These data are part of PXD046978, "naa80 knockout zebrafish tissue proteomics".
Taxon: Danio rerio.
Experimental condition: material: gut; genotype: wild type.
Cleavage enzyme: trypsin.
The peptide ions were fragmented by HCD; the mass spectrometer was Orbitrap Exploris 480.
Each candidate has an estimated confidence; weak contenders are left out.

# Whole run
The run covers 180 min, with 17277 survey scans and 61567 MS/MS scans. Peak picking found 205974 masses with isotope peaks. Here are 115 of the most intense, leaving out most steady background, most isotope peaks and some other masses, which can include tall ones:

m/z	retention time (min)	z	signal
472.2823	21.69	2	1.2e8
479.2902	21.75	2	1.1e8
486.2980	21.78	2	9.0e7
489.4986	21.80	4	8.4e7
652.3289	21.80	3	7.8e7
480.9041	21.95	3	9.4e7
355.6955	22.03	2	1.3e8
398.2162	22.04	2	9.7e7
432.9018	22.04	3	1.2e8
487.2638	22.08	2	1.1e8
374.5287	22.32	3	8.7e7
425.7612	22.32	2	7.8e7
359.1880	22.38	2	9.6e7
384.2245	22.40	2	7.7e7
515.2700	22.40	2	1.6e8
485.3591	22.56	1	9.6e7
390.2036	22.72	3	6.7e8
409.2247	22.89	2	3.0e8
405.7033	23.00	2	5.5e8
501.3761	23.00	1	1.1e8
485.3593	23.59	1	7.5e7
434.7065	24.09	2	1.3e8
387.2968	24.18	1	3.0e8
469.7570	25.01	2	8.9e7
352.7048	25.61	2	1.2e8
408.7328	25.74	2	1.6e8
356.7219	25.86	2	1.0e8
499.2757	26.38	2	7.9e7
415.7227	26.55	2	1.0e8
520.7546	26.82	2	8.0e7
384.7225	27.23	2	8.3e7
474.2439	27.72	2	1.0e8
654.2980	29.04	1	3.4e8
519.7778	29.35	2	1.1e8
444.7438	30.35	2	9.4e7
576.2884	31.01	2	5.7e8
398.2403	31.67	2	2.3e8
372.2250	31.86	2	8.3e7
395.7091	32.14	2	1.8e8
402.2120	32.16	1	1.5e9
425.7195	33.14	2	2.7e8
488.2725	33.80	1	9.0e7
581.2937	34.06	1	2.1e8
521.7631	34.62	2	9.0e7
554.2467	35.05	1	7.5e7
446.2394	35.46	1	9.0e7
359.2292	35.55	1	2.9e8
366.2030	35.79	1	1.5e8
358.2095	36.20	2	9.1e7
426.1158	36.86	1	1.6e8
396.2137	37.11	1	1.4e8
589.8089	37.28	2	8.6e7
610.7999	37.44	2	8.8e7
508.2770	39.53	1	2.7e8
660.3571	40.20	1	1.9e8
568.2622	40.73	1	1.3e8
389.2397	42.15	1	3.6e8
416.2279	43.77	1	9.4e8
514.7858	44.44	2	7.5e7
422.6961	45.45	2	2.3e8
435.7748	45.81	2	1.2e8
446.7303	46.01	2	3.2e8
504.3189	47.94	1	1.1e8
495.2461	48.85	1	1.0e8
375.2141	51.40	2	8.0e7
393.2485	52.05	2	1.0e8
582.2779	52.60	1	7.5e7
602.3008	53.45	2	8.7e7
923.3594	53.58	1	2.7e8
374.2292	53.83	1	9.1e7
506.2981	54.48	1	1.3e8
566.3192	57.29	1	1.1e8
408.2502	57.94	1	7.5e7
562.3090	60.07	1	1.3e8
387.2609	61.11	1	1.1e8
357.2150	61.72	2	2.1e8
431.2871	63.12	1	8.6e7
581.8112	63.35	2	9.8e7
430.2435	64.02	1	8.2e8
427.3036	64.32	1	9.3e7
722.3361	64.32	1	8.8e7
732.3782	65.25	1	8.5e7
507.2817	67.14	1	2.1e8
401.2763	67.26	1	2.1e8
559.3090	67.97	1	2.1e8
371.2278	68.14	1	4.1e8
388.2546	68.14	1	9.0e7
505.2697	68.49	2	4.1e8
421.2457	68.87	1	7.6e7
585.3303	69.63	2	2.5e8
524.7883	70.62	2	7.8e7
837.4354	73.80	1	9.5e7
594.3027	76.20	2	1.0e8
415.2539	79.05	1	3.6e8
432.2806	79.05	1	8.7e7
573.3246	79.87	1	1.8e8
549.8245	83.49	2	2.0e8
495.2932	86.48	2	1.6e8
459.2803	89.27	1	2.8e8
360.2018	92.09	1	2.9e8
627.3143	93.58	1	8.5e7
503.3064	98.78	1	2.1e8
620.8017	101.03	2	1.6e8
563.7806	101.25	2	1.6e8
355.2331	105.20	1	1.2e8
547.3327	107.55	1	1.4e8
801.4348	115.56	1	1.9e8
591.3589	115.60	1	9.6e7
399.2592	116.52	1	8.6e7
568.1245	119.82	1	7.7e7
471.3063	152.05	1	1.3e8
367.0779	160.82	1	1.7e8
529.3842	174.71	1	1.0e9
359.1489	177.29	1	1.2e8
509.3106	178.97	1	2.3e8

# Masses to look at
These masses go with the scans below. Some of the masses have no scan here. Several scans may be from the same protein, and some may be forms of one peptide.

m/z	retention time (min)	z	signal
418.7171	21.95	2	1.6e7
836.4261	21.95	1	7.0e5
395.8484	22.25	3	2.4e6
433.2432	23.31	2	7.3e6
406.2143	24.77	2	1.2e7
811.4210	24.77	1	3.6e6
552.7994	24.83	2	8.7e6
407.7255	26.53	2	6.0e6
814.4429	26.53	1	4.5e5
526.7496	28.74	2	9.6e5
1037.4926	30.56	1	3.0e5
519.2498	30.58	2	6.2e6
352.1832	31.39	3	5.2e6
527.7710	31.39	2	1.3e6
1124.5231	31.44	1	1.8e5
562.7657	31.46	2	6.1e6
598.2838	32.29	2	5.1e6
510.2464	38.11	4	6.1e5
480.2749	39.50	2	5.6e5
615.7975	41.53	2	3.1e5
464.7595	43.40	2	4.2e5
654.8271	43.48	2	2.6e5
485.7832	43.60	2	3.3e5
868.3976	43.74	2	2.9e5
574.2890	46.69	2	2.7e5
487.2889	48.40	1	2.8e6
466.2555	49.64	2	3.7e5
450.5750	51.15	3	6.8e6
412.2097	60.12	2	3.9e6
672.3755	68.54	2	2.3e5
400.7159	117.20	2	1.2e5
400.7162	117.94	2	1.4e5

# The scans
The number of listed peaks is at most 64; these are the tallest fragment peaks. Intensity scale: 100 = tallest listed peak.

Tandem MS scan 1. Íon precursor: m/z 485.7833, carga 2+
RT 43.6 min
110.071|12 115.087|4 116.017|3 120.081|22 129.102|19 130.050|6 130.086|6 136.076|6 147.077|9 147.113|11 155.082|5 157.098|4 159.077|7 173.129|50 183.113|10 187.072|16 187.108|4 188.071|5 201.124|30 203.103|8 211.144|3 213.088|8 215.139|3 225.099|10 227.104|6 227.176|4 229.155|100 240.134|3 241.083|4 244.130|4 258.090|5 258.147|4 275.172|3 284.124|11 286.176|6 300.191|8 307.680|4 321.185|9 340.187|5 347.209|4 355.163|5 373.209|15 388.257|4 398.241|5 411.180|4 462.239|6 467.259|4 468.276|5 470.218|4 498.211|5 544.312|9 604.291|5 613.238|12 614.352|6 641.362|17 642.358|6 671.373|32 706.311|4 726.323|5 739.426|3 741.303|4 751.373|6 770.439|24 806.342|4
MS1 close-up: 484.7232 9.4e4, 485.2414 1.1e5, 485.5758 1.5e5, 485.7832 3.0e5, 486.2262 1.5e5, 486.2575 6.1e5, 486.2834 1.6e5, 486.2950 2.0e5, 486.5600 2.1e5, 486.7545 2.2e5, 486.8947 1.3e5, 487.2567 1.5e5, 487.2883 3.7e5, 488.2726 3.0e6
Fragment assignments: y1-H2O (129.102); y1-NH3 (130.086); y1 (147.113); a2 (173.129); b2-H2O (183.113); b2 (201.124); y2-NH3 (258.147); y2 (275.172); int(GPE) (284.124); b3 (300.191); y5^2+ (307.680); int(PEL) (340.187); y3 (388.257); y5 (614.352); y6 (671.373); y7 (770.439)
Ranking: {"SLVGPELQK": "99%"}
Protein: X-prolyl aminopeptidase (aminopeptidase P) 2, membrane-bound (xpnpep2, Q6ZM25)

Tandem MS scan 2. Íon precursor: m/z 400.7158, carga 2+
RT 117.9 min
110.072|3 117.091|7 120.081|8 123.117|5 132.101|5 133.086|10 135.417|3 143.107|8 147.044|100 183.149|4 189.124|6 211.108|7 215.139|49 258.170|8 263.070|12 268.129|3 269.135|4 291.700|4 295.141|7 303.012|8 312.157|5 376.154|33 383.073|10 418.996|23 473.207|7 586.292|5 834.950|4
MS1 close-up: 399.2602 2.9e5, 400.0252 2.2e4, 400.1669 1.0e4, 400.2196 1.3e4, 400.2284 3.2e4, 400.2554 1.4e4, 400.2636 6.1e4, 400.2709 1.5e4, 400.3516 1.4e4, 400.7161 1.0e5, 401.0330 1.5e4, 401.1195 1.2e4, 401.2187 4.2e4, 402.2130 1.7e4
Fragment assignments: y2 (215.139); b2 (263.070); b3-CH4SO (312.157); b3 (376.154); b4 (473.207); b5 (586.292)
Ranking: {"M(ox)DIPLPV": "98%"}
Protein: Vitellogenin 2 (vtg2, Q1MTC4)

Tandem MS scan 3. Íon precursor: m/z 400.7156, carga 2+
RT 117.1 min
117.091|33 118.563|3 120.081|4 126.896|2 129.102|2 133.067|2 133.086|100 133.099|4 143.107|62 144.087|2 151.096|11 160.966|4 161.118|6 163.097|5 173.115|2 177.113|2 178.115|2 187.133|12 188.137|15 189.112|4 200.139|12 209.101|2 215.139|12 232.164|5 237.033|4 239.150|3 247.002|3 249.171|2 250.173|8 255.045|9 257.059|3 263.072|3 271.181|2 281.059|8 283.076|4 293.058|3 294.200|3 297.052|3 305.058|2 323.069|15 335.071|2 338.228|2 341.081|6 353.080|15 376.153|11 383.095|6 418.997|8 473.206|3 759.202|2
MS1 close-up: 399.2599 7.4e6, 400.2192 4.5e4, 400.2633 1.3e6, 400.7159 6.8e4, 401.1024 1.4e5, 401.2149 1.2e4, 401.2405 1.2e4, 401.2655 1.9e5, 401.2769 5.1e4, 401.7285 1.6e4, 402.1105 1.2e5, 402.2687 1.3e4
Same precursor as scan 2. The peaks in common include that scan's b2, b3, b4 and y2.
Fragment assignments: y2 (215.139); b2 (263.072); b3 (376.153); b4 (473.206)
Ranking: {"M(ox)DIPLPV": "50%"}
Protein: Vitellogenin 2 (vtg2, Q1MTC4), if the peptide is right

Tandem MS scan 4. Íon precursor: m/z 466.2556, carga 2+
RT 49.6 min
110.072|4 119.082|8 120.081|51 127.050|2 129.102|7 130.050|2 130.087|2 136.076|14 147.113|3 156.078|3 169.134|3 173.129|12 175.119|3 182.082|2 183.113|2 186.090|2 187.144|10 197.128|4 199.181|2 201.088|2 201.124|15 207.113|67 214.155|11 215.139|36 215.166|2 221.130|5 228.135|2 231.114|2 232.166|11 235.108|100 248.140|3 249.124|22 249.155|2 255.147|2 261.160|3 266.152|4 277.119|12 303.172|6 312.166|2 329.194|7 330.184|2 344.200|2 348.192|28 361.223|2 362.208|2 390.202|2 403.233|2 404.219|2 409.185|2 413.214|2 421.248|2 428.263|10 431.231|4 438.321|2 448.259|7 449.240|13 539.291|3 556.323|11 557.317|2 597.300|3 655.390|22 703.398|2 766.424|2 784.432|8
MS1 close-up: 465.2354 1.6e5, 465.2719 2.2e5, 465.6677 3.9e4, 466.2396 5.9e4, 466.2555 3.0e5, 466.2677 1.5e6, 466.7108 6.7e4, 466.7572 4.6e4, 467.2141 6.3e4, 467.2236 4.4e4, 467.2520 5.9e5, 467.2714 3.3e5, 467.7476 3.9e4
Fragment assignments: imm F (120.081); y1 (175.119); a2 (249.124); y2-NH3 (255.147); b2 (277.119); y3-NH3 (312.166); y3 (329.194); a3 (348.192); y4 (428.263); y5-NH3 (539.291); y5 (556.323); y6 (655.390); y7-H2O (766.424); y7 (784.432)
Ranking: {"FEVQVGPR": "99%"}
Protein: Vitellogenin 2 (vtg2, Q1MTC4)

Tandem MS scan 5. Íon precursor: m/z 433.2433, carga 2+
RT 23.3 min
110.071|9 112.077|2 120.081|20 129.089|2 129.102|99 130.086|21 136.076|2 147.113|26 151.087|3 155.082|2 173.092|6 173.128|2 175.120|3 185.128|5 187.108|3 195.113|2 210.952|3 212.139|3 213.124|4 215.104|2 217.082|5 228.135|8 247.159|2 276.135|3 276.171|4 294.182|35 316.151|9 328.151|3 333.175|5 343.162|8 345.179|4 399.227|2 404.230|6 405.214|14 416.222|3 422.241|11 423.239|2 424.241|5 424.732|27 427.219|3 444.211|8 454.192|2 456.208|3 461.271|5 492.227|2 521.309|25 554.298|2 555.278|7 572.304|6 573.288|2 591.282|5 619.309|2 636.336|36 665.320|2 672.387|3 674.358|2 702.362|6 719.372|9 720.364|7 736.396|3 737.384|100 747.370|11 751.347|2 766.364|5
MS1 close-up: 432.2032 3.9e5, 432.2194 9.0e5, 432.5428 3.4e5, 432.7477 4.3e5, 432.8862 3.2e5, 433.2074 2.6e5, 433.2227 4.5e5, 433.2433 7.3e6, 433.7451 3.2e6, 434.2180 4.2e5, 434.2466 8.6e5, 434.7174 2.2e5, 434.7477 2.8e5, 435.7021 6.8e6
Fragment assignments: imm F (120.081); y1-H2O (129.102); y1-NH3 (130.086); y1 (147.113); int(DV-CO) (187.108); b2-H2O (212.139); b2-NH3 (213.124); int(DV) (215.104); int(TD) (217.082); int(VQ) (228.135); int(QF) (276.135); y2-H2O (276.171); y2 (294.182); int(TDV) (316.151); b3-NH3 (328.151); int(DVQ) (343.162); b3 (345.179); y3-H2O (404.230); y3-NH3 (405.214); y3 (422.241); parent-H2O^2+ (424.241); parent-NH3^2+ (424.732); b4-NH3 (427.219); int(TDVQ) (444.211); y4 (521.309); b5-H2O (554.298); b5-NH3 (555.278); b5 (572.304); y5-NH3 (619.309); y5 (636.336); b6 (719.372); y6-NH3 (720.364); y6 (737.384)
Ranking: {"KTDVQFK": "99%"}
Protein: Vitellogenin 2 (vtg2, Q1MTC4)

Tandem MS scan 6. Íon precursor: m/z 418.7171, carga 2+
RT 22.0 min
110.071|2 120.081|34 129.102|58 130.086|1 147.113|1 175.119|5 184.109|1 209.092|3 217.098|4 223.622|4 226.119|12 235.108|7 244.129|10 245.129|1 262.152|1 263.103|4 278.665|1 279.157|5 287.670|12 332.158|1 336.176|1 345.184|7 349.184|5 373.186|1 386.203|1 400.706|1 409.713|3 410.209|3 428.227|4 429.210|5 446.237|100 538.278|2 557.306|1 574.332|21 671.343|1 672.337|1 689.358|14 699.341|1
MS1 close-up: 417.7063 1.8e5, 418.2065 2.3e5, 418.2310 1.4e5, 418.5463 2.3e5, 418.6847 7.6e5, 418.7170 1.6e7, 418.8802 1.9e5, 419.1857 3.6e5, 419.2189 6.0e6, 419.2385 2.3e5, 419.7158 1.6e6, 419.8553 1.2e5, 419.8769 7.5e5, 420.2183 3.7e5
Fragment assignments: imm F (120.081); y1 (175.119); y4^2+ (223.622); a2 (235.108); int(DK) (244.129); y2 (262.152); b2 (263.103); y5-H2O^2+ (278.665); y5-NH3^2+ (279.157); y5^2+ (287.670); y3-NH3 (332.158); y6-H2O^2+ (336.176); y6^2+ (345.184); y3 (349.184); b3-H2O (373.186); parent-H2O^2+ (409.713); parent-NH3^2+ (410.209); y4-H2O (428.227); y4-NH3 (429.210); y4 (446.237); y5-NH3 (557.306); y5 (574.332); y6-H2O (671.343); y6-NH3 (672.337); y6 (689.358)
Ranking: {"FDKPSSR": "99%"}
Protein: Vitellogenin 2 (vtg2, Q1MTC4)

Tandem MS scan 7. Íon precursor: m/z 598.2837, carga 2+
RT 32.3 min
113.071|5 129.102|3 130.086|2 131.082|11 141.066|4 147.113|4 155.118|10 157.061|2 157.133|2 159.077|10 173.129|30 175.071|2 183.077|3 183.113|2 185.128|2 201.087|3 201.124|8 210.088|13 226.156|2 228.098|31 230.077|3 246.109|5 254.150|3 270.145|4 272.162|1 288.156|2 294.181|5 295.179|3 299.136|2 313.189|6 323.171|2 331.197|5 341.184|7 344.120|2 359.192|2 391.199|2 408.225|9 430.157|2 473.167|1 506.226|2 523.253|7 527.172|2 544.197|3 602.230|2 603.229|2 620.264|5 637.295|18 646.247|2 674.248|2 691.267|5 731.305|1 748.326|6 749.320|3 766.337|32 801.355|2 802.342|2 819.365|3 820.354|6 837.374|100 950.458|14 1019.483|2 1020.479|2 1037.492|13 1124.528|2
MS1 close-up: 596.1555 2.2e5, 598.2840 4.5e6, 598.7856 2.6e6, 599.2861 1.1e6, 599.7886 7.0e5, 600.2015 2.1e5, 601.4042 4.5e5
Fragment assignments: y1-H2O (129.102); y1-NH3 (130.086); a2 (131.082); b2-H2O (141.066); y1 (147.113); int(SS-H2O) (157.061); int(IA-CO) (157.133); b2 (159.077); int(SI-CO) (173.129); int(SS) (175.071); int(AE-H2O) (183.077); int(SI-H2O) (183.113); int(IA) (185.128); int(AE) (201.087); int(SI) (201.124); b3-H2O (228.098); int(ND) (230.077); b3 (246.109); int(SIA-H2O) (254.150); int(SSI-H2O) (270.145); int(SIA) (272.162); int(SSI) (288.156); y2 (294.181); a4 (331.197); b4-H2O (341.184); int(NDN) (344.120); b4 (359.192); y3-NH3 (391.199); y3 (408.225); int(AEND) (430.157); int(ENDN) (473.167); y4-NH3 (506.226); y4 (523.253); y5-NH3 (620.264); y5 (637.295); y6-H2O (748.326); y6 (766.337); y7-H2O (819.365); y7-NH3 (820.354); y7 (837.374); y8 (950.458); y9-H2O (1019.483); y9-H2O isotope (1020.479); y9 (1037.492); y10 (1124.528)
Ranking: {"ASSIAENDNFK": "99%"}
Protein: Vitellogenin 2 (vtg2, Q1MTC4)

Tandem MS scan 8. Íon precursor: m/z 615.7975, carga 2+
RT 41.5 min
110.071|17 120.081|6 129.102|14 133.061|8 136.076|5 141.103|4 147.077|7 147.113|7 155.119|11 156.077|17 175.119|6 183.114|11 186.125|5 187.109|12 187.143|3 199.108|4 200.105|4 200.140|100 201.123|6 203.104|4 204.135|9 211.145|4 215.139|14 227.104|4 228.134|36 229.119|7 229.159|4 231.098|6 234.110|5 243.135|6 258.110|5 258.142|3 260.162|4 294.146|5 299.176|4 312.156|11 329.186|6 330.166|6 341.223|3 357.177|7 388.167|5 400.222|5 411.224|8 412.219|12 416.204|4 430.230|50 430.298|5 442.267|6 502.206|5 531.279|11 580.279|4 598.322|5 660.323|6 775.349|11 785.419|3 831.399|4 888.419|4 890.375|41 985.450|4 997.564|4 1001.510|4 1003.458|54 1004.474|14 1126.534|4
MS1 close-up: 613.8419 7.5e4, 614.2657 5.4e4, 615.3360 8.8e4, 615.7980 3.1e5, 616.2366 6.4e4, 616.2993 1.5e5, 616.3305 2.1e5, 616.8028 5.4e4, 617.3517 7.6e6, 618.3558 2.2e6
Fragment assignments: y1-H2O (129.102); y1 (147.113); y2-H2O (186.125); y2-NH3 (187.109); int(TP) (199.108); a2 (200.140); int(ID-CO) (201.123); int(ET-CO) (203.104); y2 (204.135); int(PE) (227.104); b2 (228.134); int(ID) (229.119); int(ET) (231.098); b3 (341.223); y4-H2O (412.219); y4 (430.230); y5 (531.279); y6 (660.323); y7 (775.349); y8 (890.375); y9-H2O (985.450); y9 (1003.458)
Ranking: {"NIIDDETPEGK": "99%"}
Protein: Vitellogenin 2 (vtg2, Q1MTC4)

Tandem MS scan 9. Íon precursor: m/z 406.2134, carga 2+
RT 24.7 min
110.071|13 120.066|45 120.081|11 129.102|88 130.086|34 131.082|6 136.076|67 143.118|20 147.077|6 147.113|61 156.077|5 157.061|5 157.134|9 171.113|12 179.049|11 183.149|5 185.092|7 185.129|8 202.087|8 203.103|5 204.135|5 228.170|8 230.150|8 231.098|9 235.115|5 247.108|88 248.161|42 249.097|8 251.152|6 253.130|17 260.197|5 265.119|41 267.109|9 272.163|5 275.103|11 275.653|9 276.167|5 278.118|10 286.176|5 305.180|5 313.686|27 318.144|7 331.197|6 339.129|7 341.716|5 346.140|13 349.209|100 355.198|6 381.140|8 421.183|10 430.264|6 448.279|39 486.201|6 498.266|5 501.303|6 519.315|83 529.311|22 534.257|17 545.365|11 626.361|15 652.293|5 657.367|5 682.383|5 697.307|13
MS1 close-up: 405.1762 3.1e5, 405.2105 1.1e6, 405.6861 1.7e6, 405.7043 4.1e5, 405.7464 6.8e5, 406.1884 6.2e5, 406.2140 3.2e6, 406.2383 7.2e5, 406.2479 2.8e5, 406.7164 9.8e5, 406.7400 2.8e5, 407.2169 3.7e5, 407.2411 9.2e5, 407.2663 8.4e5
Fragment assignments: y1-H2O (129.102); y1-NH3 (130.086); imm Y (136.076); int(AV-CO) (143.118); y1 (147.113); int(AV) (171.113); int(TT-H2O) (185.092); int(TT) (203.103); y2-H2O (230.150); y2 (248.161); a2 (265.119); int(AVT) (272.163); b2-H2O (275.103); y3-H2O (331.197); b3-H2O (346.140); y3 (349.209); y4-H2O (430.264); y4 (448.279); y5-H2O (501.303); y5 (519.315); y6 (682.383)
Ranking: {"EYAVTTK": "99%"}
Protein: Vitellogenin 2 (vtg2, Q1MTC4)

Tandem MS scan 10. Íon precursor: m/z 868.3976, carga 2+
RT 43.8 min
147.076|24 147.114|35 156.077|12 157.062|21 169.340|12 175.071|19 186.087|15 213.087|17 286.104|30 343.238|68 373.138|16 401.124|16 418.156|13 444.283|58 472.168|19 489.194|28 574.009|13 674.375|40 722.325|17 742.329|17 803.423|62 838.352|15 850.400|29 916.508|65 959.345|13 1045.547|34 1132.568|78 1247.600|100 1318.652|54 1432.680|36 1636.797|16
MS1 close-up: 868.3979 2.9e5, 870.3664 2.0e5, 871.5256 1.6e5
Fragment assignments: a2 (147.076); y1 (147.114); b2-H2O (157.062); b2 (175.071); int(NA) (186.087); b3-H2O (286.104); y3 (343.238); b4-NH3 (401.124); b4 (418.156); y4 (444.283); b5-NH3 (472.168); b5 (489.194); y6 (674.375); y7 (803.423); y8 (916.508); y9 (1045.547); y10 (1132.568); y11 (1247.600); y12 (1318.652); y13 (1432.680)
Ranking: {"SSENADSEIETETPVK": "99%"}
Protein: Vitellogenin 2 (vtg2, Q1MTC4)

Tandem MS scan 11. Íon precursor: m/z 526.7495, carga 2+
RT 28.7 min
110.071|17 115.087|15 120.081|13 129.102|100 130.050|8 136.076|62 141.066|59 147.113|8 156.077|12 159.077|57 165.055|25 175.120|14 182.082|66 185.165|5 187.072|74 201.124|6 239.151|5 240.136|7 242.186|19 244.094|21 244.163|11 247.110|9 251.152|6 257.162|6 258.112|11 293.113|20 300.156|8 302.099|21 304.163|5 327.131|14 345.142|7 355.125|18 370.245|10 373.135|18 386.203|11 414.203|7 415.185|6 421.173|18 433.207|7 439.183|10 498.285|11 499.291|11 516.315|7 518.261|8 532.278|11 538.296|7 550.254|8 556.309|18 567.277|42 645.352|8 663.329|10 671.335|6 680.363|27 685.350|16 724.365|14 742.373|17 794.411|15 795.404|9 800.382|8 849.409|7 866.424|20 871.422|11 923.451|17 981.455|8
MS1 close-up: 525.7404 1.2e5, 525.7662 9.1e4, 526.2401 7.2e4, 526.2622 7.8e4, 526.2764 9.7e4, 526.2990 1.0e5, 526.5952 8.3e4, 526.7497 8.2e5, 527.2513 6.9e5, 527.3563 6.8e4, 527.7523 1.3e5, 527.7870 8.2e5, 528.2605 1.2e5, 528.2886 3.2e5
Fragment assignments: imm Y (136.076); a2 (159.077); y1 (182.082); b2 (187.072); int(IK) (242.186); b3 (244.094); int(KQ) (257.162); y2-H2O (293.113); int(GEI) (300.156); int(DGE) (302.099); a4 (345.142); b4-H2O (355.125); int(IKQ) (370.245); b4 (373.135); int(KQE) (386.203); int(DGEI) (415.185); y3-H2O (421.173); y3 (439.183); int(EIKQ) (499.291); y4-NH3 (550.254); y4 (567.277); y5 (680.363); b7-H2O (724.365); b7 (742.373); y7 (866.424); b8 (871.422); y8 (981.455)
Ranking: {"ADGEIKQEY": "99%"}
Protein: Vitellogenin 2 (vtg2, Q1MTC4)

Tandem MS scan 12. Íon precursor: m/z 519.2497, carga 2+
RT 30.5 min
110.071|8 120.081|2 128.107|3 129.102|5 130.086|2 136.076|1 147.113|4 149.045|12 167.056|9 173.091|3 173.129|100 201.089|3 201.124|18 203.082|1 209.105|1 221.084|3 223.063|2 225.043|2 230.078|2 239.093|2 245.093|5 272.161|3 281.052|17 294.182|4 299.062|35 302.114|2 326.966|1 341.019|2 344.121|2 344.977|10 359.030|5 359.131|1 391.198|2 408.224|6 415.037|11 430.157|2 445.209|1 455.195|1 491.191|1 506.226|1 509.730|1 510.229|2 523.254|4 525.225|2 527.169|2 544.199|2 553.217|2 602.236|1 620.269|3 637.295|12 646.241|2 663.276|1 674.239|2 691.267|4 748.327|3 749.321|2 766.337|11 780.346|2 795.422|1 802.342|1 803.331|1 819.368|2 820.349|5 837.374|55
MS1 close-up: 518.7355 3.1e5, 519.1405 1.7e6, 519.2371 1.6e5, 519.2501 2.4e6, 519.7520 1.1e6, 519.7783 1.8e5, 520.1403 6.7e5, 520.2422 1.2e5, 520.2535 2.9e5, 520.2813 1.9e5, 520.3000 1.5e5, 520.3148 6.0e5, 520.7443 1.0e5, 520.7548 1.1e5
Compared with scan 7, the neutral mass is about 158.07 Da lighter. Recurring here: scan 7's y1, y2, y3, y4, y5, y6 and y7. Shifted by that mass: scan 7's b4 to 201.124 (b2 here).
Fragment assignments: imm F (120.081); y1-H2O (129.102); y1-NH3 (130.086); y1 (147.113); int(AE-CO) (173.091); a2 (173.129); int(AE) (201.089); b2 (201.124); int(ND) (230.078); b3 (272.161); y2 (294.182); int(NDN) (344.121); y3-NH3 (391.198); y3 (408.224); int(AEND) (430.157); int(NDNF) (491.191); y4-NH3 (506.226); y4 (523.254); y5-NH3 (620.269); y5 (637.295); y6-H2O (748.327); y6 (766.337); y7-H2O (819.368); y7-NH3 (820.349); y7 (837.374)
Ranking: {"SIAENDNFK": "99%"}
Protein: Vitellogenin 2 (vtg2, Q1MTC4)

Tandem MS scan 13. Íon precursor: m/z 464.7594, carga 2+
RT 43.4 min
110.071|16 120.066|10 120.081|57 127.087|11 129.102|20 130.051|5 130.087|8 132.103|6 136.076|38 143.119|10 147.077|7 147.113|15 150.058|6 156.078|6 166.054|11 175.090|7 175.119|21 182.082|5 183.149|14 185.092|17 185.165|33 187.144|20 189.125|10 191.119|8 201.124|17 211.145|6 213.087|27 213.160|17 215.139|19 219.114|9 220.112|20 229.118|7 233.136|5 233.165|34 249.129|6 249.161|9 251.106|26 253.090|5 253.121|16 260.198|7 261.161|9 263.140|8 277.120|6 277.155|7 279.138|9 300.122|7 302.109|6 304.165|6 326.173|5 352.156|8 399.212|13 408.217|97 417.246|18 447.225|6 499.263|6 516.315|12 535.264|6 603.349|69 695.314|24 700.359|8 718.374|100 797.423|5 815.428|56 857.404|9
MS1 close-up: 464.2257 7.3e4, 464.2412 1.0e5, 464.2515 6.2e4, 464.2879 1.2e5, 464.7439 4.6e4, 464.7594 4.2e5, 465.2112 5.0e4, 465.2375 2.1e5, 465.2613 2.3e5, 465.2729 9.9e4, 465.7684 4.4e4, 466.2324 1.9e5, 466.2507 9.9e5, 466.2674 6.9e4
Fragment assignments: y1 (175.119); a2 (183.149); b2 (211.145); int(PDS) (300.122); y2 (304.165); b3 (326.173); y7-H2O^2+ (399.212); y7^2+ (408.217); y3 (417.246); y4 (516.315); y5 (603.349); y6-H2O (700.359); y6 (718.374); y7-H2O (797.423); y7 (815.428)
Ranking: {"LPDSVIER": "99%"}
Protein: X-prolyl aminopeptidase (aminopeptidase P) 2, membrane-bound (xpnpep2, Q6ZM25)

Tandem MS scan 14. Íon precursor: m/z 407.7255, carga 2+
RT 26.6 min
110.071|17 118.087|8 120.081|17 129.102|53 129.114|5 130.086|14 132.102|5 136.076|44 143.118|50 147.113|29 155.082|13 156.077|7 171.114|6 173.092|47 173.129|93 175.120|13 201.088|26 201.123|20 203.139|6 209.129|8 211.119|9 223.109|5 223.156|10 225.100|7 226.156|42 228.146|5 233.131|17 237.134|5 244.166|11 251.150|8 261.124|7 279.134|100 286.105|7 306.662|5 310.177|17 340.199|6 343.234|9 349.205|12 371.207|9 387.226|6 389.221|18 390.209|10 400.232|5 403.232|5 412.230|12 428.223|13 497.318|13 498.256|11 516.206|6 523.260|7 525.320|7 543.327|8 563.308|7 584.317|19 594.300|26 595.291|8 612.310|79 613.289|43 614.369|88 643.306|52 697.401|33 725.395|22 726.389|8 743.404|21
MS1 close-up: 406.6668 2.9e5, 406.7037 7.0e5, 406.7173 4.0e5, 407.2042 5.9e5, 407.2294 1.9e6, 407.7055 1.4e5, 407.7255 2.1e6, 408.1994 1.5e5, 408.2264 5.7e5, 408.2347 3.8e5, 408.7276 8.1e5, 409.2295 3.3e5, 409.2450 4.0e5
Fragment assignments: imm R (129.114); a2 (173.092); b2 (201.088); y2 (203.139); b6^2+ (306.662); y4 (387.226); a4 (400.232); int(ARPS) (412.230); b4 (428.223); y5-H2O (525.320); y5 (543.327); a6 (584.317); b6-H2O (594.300); b6-NH3 (595.291); b6 (612.310); y6 (614.369); a7 (697.401); b7 (725.395); y7-NH3 (726.389); y7 (743.404)
Ranking: {"AEARPSIA": "99%"}
Protein: Vitellogenin 2 (vtg2, Q1MTC4)

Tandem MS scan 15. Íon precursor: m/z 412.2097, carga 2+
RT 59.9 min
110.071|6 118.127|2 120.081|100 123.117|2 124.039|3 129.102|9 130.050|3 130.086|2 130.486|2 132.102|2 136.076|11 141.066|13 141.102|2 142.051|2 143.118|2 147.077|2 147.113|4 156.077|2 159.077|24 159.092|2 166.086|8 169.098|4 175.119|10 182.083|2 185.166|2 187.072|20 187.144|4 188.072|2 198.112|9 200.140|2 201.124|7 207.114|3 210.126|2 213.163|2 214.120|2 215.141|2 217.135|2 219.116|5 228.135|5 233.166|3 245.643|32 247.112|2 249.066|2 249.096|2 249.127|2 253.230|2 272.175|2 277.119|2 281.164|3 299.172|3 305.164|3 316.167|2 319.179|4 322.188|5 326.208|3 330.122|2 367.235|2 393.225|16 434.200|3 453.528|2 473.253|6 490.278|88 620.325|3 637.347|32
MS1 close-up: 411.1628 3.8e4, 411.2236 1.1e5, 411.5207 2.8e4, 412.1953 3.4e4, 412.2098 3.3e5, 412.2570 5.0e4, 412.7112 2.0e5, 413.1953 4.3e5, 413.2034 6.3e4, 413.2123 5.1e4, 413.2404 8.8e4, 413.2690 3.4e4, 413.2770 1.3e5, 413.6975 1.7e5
Fragment assignments: imm F (120.081); int(PA-CO) (141.102); a2 (159.077); int(PA) (169.098); y1 (175.119); b2 (187.072); y4^2+ (245.643); int(EF) (277.119); y2-NH3 (305.164); int(FPA) (316.167); y5^2+ (319.179); y2 (322.188); y3 (393.225); y4-NH3 (473.253); y4 (490.278); y5-NH3 (620.325); y5 (637.347)
Ranking: {"GEFPAFR": "98%"}
Protein: Vitellogenin 2 (vtg2, Q1MTC4)

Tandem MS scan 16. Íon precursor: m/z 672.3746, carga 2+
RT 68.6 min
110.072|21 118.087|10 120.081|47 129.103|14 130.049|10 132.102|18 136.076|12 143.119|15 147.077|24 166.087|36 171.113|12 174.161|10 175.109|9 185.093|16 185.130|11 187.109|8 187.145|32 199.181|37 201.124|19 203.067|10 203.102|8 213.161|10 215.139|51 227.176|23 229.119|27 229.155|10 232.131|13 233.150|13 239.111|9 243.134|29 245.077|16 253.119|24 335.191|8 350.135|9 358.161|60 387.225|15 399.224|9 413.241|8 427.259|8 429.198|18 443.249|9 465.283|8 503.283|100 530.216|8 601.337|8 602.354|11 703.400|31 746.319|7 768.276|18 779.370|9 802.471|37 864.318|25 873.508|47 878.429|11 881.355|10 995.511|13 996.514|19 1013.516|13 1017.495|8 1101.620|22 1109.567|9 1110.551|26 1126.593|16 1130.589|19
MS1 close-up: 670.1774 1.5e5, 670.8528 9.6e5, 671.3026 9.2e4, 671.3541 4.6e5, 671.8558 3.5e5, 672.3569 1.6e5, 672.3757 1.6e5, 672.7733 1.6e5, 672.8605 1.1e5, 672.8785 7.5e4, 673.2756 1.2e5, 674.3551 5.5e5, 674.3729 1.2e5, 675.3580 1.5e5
Fragment assignments: y1-H2O (129.103); a2 (215.139); b2 (243.134); y3 (335.191); b3 (358.161); int(DIAV) (399.224); int(EDIA) (429.198); y5 (503.283); y6 (602.354); y7 (703.400); y8 (802.471); y9 (873.508); y11 (1101.620)
Ranking: {"IEDIAVTVPASTK": "99%"}
Protein: X-prolyl aminopeptidase (aminopeptidase P) 2, membrane-bound (xpnpep2, Q6ZM25)

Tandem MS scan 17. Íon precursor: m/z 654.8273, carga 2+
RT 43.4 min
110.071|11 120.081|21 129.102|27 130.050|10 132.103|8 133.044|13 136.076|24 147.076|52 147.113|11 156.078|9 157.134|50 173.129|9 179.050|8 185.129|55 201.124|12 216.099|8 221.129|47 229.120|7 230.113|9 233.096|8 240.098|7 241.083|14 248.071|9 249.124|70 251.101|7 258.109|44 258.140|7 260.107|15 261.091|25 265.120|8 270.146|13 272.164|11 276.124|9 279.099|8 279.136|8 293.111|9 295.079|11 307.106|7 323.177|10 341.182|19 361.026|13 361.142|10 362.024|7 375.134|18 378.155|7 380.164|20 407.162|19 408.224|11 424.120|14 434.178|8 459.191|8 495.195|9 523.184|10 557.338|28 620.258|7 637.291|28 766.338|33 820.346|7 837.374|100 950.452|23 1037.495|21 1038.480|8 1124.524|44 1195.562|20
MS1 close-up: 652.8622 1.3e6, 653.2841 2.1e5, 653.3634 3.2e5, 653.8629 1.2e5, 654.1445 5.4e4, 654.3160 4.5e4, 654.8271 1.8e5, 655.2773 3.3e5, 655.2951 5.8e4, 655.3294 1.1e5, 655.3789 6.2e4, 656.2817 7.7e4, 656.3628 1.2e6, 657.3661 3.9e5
Compared with scan 7, this peptide measures about 113.09 Da heavier. Recurring here: that scan's y1, y3, y5, y6, y7, y8, y9 and y10. Moved by the same mass: that scan's b2 to 272.164 (b3 here).
Fragment assignments: imm F (120.081); y1-H2O (129.102); y1 (147.113); a2 (157.134); b2 (185.129); b3 (272.164); b4-H2O (341.182); y3 (408.224); y5 (637.291); y6 (766.338); y7-NH3 (820.346); y7 (837.374); y8 (950.452); y9 (1037.495); y10 (1124.524); y11 (1195.562)
Ranking: {"IASSIAENDNFK": "99%"}
Protein: Vitellogenin 2 (vtg2, Q1MTC4)

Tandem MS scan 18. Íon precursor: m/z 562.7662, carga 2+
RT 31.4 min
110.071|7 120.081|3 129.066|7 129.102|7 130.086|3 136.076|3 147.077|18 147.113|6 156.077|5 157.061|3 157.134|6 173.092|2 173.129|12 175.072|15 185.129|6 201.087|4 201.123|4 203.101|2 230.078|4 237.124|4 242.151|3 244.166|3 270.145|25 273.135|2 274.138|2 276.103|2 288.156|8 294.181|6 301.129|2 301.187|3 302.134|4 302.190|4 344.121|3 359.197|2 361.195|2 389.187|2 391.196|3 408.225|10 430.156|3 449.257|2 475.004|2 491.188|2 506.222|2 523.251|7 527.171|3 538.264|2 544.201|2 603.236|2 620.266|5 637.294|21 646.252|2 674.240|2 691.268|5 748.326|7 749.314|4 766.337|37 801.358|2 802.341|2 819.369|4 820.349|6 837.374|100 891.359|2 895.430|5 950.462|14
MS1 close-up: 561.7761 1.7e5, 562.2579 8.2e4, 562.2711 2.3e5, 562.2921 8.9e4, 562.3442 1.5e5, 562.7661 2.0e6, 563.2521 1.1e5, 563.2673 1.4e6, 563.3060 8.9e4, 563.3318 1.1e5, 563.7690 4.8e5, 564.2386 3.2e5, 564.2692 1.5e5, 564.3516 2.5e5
Compared with scan 7, the neutral mass is about 71.03 Da lighter. Recurring here: that scan's y1, y2, y3, y4, y5, y6, y7 and y8. Shifted by that mass: scan 7's b3 to 175.072 (b2 here), b4 to 288.156 (b3 here).
Fragment assignments: imm F (120.081); y1-H2O (129.102); y1-NH3 (130.086); a2 (147.077); y1 (147.113); b2-H2O (157.061); int(IA-CO) (157.134); int(AE-CO) (173.092); int(SI-CO) (173.129); b2 (175.072); int(IA) (185.129); int(AE) (201.087); int(SI) (201.123); int(ND) (230.078); b3-H2O (270.145); b3 (288.156); y2 (294.181); int(NDN) (344.121); y3-NH3 (391.196); y3 (408.225); int(AEND) (430.156); int(NDNF) (491.188); y4-NH3 (506.222); y4 (523.251); y5-NH3 (620.266); y5 (637.294); y6-H2O (748.326); y6-NH3 (749.314); y6 (766.337); y7-H2O (819.369); y7-NH3 (820.349); y7 (837.374); y8 (950.462)
Ranking: {"SSIAENDNFK": "99%"}
Protein: Vitellogenin 2 (vtg2, Q1MTC4)

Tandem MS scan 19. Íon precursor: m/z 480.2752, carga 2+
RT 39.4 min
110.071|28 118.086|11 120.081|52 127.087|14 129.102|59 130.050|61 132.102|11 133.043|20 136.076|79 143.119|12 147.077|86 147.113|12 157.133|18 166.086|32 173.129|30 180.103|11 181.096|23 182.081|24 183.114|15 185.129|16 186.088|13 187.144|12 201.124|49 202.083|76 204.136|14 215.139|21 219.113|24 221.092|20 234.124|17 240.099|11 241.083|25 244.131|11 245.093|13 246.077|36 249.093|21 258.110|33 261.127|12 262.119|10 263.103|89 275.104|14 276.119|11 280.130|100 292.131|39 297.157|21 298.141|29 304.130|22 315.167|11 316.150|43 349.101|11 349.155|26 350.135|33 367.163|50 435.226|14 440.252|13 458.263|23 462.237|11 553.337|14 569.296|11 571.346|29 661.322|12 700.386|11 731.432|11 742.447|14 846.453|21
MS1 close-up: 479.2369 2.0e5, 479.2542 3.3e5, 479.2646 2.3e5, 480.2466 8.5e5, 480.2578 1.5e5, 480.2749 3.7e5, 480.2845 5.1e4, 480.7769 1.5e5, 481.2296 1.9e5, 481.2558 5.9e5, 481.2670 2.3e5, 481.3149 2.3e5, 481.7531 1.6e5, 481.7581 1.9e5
Fragment assignments: y1-NH3 (130.050); y1 (147.077); a2 (201.124); y2-H2O (258.110); y2 (276.119); b4-H2O (440.252); b4 (458.263); b5-H2O (553.337); b5 (571.346); y6 (731.432); y7 (846.453)
Ranking: {"IDKTIIEQ": "99%"}
Protein: Vitellogenin 2 (vtg2, Q1MTC4)

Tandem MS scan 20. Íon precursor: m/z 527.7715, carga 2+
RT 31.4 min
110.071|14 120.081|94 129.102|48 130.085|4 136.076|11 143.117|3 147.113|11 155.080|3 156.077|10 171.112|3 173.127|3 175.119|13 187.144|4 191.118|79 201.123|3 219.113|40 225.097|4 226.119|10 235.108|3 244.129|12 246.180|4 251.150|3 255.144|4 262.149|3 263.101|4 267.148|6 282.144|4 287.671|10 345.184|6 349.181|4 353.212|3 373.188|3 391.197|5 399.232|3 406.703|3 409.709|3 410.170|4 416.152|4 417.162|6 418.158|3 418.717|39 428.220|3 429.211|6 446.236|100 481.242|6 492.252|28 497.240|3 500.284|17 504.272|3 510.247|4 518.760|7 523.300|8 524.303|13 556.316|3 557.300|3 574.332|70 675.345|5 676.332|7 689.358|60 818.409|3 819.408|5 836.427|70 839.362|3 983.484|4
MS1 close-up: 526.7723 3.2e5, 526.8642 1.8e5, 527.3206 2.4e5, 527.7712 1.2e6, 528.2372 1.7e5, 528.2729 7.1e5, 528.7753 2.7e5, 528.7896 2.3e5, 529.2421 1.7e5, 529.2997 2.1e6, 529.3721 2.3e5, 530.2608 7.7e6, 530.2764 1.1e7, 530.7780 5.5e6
Compared with scan 6, this peptide measures about 218.11 Da heavier. Recurring here: that scan's y1, y2, y3, y4, y5, y5^2+, y6 and y6^2+.
Fragment assignments: imm F (120.081); y1 (175.119); a2 (191.118); b2 (219.113); int(FD-CO) (235.108); int(DK) (244.129); y2 (262.149); int(FD) (263.101); y5^2+ (287.671); y6^2+ (345.184); y3 (349.181); int(FDK) (391.197); y7-H2O^2+ (409.709); int(FFD) (410.170); y7^2+ (418.717); y4-NH3 (429.211); y4 (446.236); y8^2+ (492.252); parent-H2O^2+ (518.760); y5-H2O (556.316); y5-NH3 (557.300); y5 (574.332); y6 (689.358); y7-H2O (818.409); y7-NH3 (819.408); y7 (836.427)
Ranking: {"AFFDKPSSR": "99%"}
Protein: Vitellogenin 2 (vtg2, Q1MTC4)

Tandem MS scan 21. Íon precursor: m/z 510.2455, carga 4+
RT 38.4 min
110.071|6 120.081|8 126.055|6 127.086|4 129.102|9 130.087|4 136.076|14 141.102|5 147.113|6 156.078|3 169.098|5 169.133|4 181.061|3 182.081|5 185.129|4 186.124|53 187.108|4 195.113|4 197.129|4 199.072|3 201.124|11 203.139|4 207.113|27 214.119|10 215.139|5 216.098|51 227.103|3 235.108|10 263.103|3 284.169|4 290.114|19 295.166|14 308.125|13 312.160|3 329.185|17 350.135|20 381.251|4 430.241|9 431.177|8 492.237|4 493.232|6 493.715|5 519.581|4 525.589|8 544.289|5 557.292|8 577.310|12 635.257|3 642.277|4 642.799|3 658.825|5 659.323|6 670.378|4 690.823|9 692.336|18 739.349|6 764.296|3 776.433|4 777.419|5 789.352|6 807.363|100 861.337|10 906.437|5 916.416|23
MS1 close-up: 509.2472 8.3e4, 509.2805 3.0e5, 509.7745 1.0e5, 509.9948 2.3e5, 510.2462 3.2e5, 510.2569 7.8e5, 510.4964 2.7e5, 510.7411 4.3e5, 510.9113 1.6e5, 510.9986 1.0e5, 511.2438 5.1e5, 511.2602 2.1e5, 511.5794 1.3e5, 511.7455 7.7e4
Fragment assignments: imm H (110.071); imm F (120.081); y1-H2O (129.102); y1-NH3 (130.087); imm Y (136.076); y1 (147.113); a2 (207.113); b2 (235.108); y2 (284.169); b3 (350.135); y12^3+ (493.232); y13^3+ (525.589); y4 (544.289); y11-CH4SO^2+ (658.825); y11-CH4SO^2+ isotope (659.323); y11^2+ (690.823); y12^2+ (739.349)
Ranking: {"SFDIPPPPM(ox)DKDHPYHK picked at isotope +1": "90%"}
Protein: Phosphoglycerate mutase (pgam2, Q7T3G4)

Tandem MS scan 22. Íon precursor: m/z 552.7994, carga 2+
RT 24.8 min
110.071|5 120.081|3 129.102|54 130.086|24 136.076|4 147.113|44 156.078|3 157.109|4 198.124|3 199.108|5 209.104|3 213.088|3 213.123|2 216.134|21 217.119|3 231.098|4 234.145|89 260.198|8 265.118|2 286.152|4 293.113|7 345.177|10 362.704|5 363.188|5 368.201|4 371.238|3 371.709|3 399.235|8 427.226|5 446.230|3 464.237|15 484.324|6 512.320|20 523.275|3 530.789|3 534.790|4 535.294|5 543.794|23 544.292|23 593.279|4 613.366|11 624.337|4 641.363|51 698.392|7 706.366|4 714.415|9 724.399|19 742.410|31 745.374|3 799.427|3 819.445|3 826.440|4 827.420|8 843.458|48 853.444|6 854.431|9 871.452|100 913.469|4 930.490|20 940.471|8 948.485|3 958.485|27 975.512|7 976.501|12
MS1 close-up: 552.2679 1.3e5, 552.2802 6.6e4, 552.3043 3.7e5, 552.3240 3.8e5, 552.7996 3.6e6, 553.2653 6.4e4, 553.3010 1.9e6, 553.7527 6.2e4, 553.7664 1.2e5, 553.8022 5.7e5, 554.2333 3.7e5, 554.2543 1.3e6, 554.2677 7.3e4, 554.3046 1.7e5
Fragment assignments: y1-H2O (129.102); y1-NH3 (130.086); y1 (147.113); int(ET-H2O) (213.088); y2-H2O (216.134); y2-NH3 (217.119); int(ET) (231.098); y2 (234.145); b2 (286.152); y3-H2O (345.177); b6-H2O^2+ (362.704); y3 (363.188); a3 (371.238); b6^2+ (371.709); b3 (399.235); b7-H2O^2+ (427.226); y4-H2O (446.230); y4 (464.237); a4 (484.324); b4 (512.320); parent-H2O^2+ (543.794); parent-H2O^2+ isotope (544.292); y5 (593.279); a5 (613.366); b5-NH3 (624.337); b5 (641.363); y6 (706.366); a6 (714.415); b6-H2O (724.399); b6 (742.410); y7 (819.445); a7 (843.458); b7-H2O (853.444); b7-NH3 (854.431); b7 (871.452); a8 (930.490); b8-H2O (940.471); y8 (948.485); b8 (958.485)
Ranking: {"REILETESK": "99%"}
Protein: Vitellogenin 2 (vtg2, Q1MTC4)

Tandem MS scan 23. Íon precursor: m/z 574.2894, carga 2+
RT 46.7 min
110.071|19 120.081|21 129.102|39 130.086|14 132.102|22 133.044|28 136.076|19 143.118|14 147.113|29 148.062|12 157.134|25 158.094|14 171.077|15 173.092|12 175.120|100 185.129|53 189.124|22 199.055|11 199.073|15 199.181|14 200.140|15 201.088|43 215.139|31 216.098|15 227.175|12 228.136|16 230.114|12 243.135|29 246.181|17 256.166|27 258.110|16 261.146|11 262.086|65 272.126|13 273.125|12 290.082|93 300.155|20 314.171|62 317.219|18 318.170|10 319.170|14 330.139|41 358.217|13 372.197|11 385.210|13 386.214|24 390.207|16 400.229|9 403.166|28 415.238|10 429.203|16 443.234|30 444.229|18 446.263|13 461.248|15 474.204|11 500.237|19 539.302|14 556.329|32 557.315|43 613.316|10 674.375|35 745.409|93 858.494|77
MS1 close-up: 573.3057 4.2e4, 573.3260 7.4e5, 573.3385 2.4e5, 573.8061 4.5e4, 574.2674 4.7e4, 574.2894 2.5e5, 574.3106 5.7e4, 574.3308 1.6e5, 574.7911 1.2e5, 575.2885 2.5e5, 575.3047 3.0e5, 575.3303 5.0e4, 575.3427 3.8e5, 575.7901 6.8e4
Fragment assignments: y1-H2O (129.102); y1-NH3 (130.086); a1 (133.044); y1 (147.113); y2 (246.181); a2 (262.086); b2 (290.082); int(AVE) (300.155); int(EIA) (314.171); y3 (317.219); b3 (403.166); int(AVEE) (429.203); y4 (446.263); b4 (474.204); y6 (674.375); y7 (745.409); y8 (858.494)
Ranking: {"C(cam)EIAVEEAVK": "99%"}
Protein: Electron transfer flavoprotein subunit beta (etfb, Q7ZV76)

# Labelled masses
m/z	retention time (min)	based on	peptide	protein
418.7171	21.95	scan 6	FDKPSSR	vtg2
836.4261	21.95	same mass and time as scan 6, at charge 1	FDKPSSR	vtg2
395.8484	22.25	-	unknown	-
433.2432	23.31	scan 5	KTDVQFK	vtg2
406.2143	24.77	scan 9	EYAVTTK	vtg2
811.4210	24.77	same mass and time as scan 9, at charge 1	EYAVTTK	vtg2
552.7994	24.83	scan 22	REILETESK	vtg2
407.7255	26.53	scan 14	AEARPSIA	vtg2
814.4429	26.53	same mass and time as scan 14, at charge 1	AEARPSIA	vtg2
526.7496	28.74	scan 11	ADGEIKQEY	vtg2
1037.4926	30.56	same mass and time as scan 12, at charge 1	SIAENDNFK	vtg2
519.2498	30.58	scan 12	SIAENDNFK	vtg2
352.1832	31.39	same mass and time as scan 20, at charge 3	AFFDKPSSR	vtg2
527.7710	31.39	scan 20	AFFDKPSSR	vtg2
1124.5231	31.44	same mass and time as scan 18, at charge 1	SSIAENDNFK	vtg2
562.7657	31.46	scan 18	SSIAENDNFK	vtg2
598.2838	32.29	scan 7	ASSIAENDNFK	vtg2
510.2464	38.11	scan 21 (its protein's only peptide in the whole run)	SFDIPPPPM(ox)DKDHPYHK picked at isotope +1	pgam2 (rests on one peptide)
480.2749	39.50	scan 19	IDKTIIEQ	vtg2
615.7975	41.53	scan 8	NIIDDETPEGK	vtg2
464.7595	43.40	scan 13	LPDSVIER	xpnpep2
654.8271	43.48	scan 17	IASSIAENDNFK	vtg2
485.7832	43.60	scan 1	SLVGPELQK	xpnpep2
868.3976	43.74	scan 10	SSENADSEIETETPVK	vtg2
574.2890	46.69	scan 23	C(cam)EIAVEEAVK	etfb
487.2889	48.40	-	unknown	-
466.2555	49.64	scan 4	FEVQVGPR	vtg2
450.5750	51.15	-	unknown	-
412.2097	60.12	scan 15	GEFPAFR	vtg2
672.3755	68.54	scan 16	IEDIAVTVPASTK	xpnpep2
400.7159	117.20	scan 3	M(ox)DIPLPV (uncertain)	vtg2, if the peptide is right
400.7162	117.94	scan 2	M(ox)DIPLPV	vtg2

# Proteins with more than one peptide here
- Scans 1, 13 and 16: 3 peptides of X-prolyl aminopeptidase (aminopeptidase P) 2, membrane-bound (xpnpep2, Q6ZM25). These scans cover residues 232-239, 595-607 and 650-658 of its 703 residues.
- Scans 2, 4, 5, 6, 7, 8, 9, 10, 11, 12, 14, 15, 17, 18, 19, 20 and 22: 17 peptides of Vitellogenin 2 (vtg2, Q1MTC4). These scans cover residues 743-750, 838-852, 948-963, 1026-1033, 1043-1053, 1060-1068, 1189-1197, 1201-1212, 1237-1243, 1250-1256, 1326-1332 and 1506-1514 of its 1631 residues. Scan 3 may belong here too.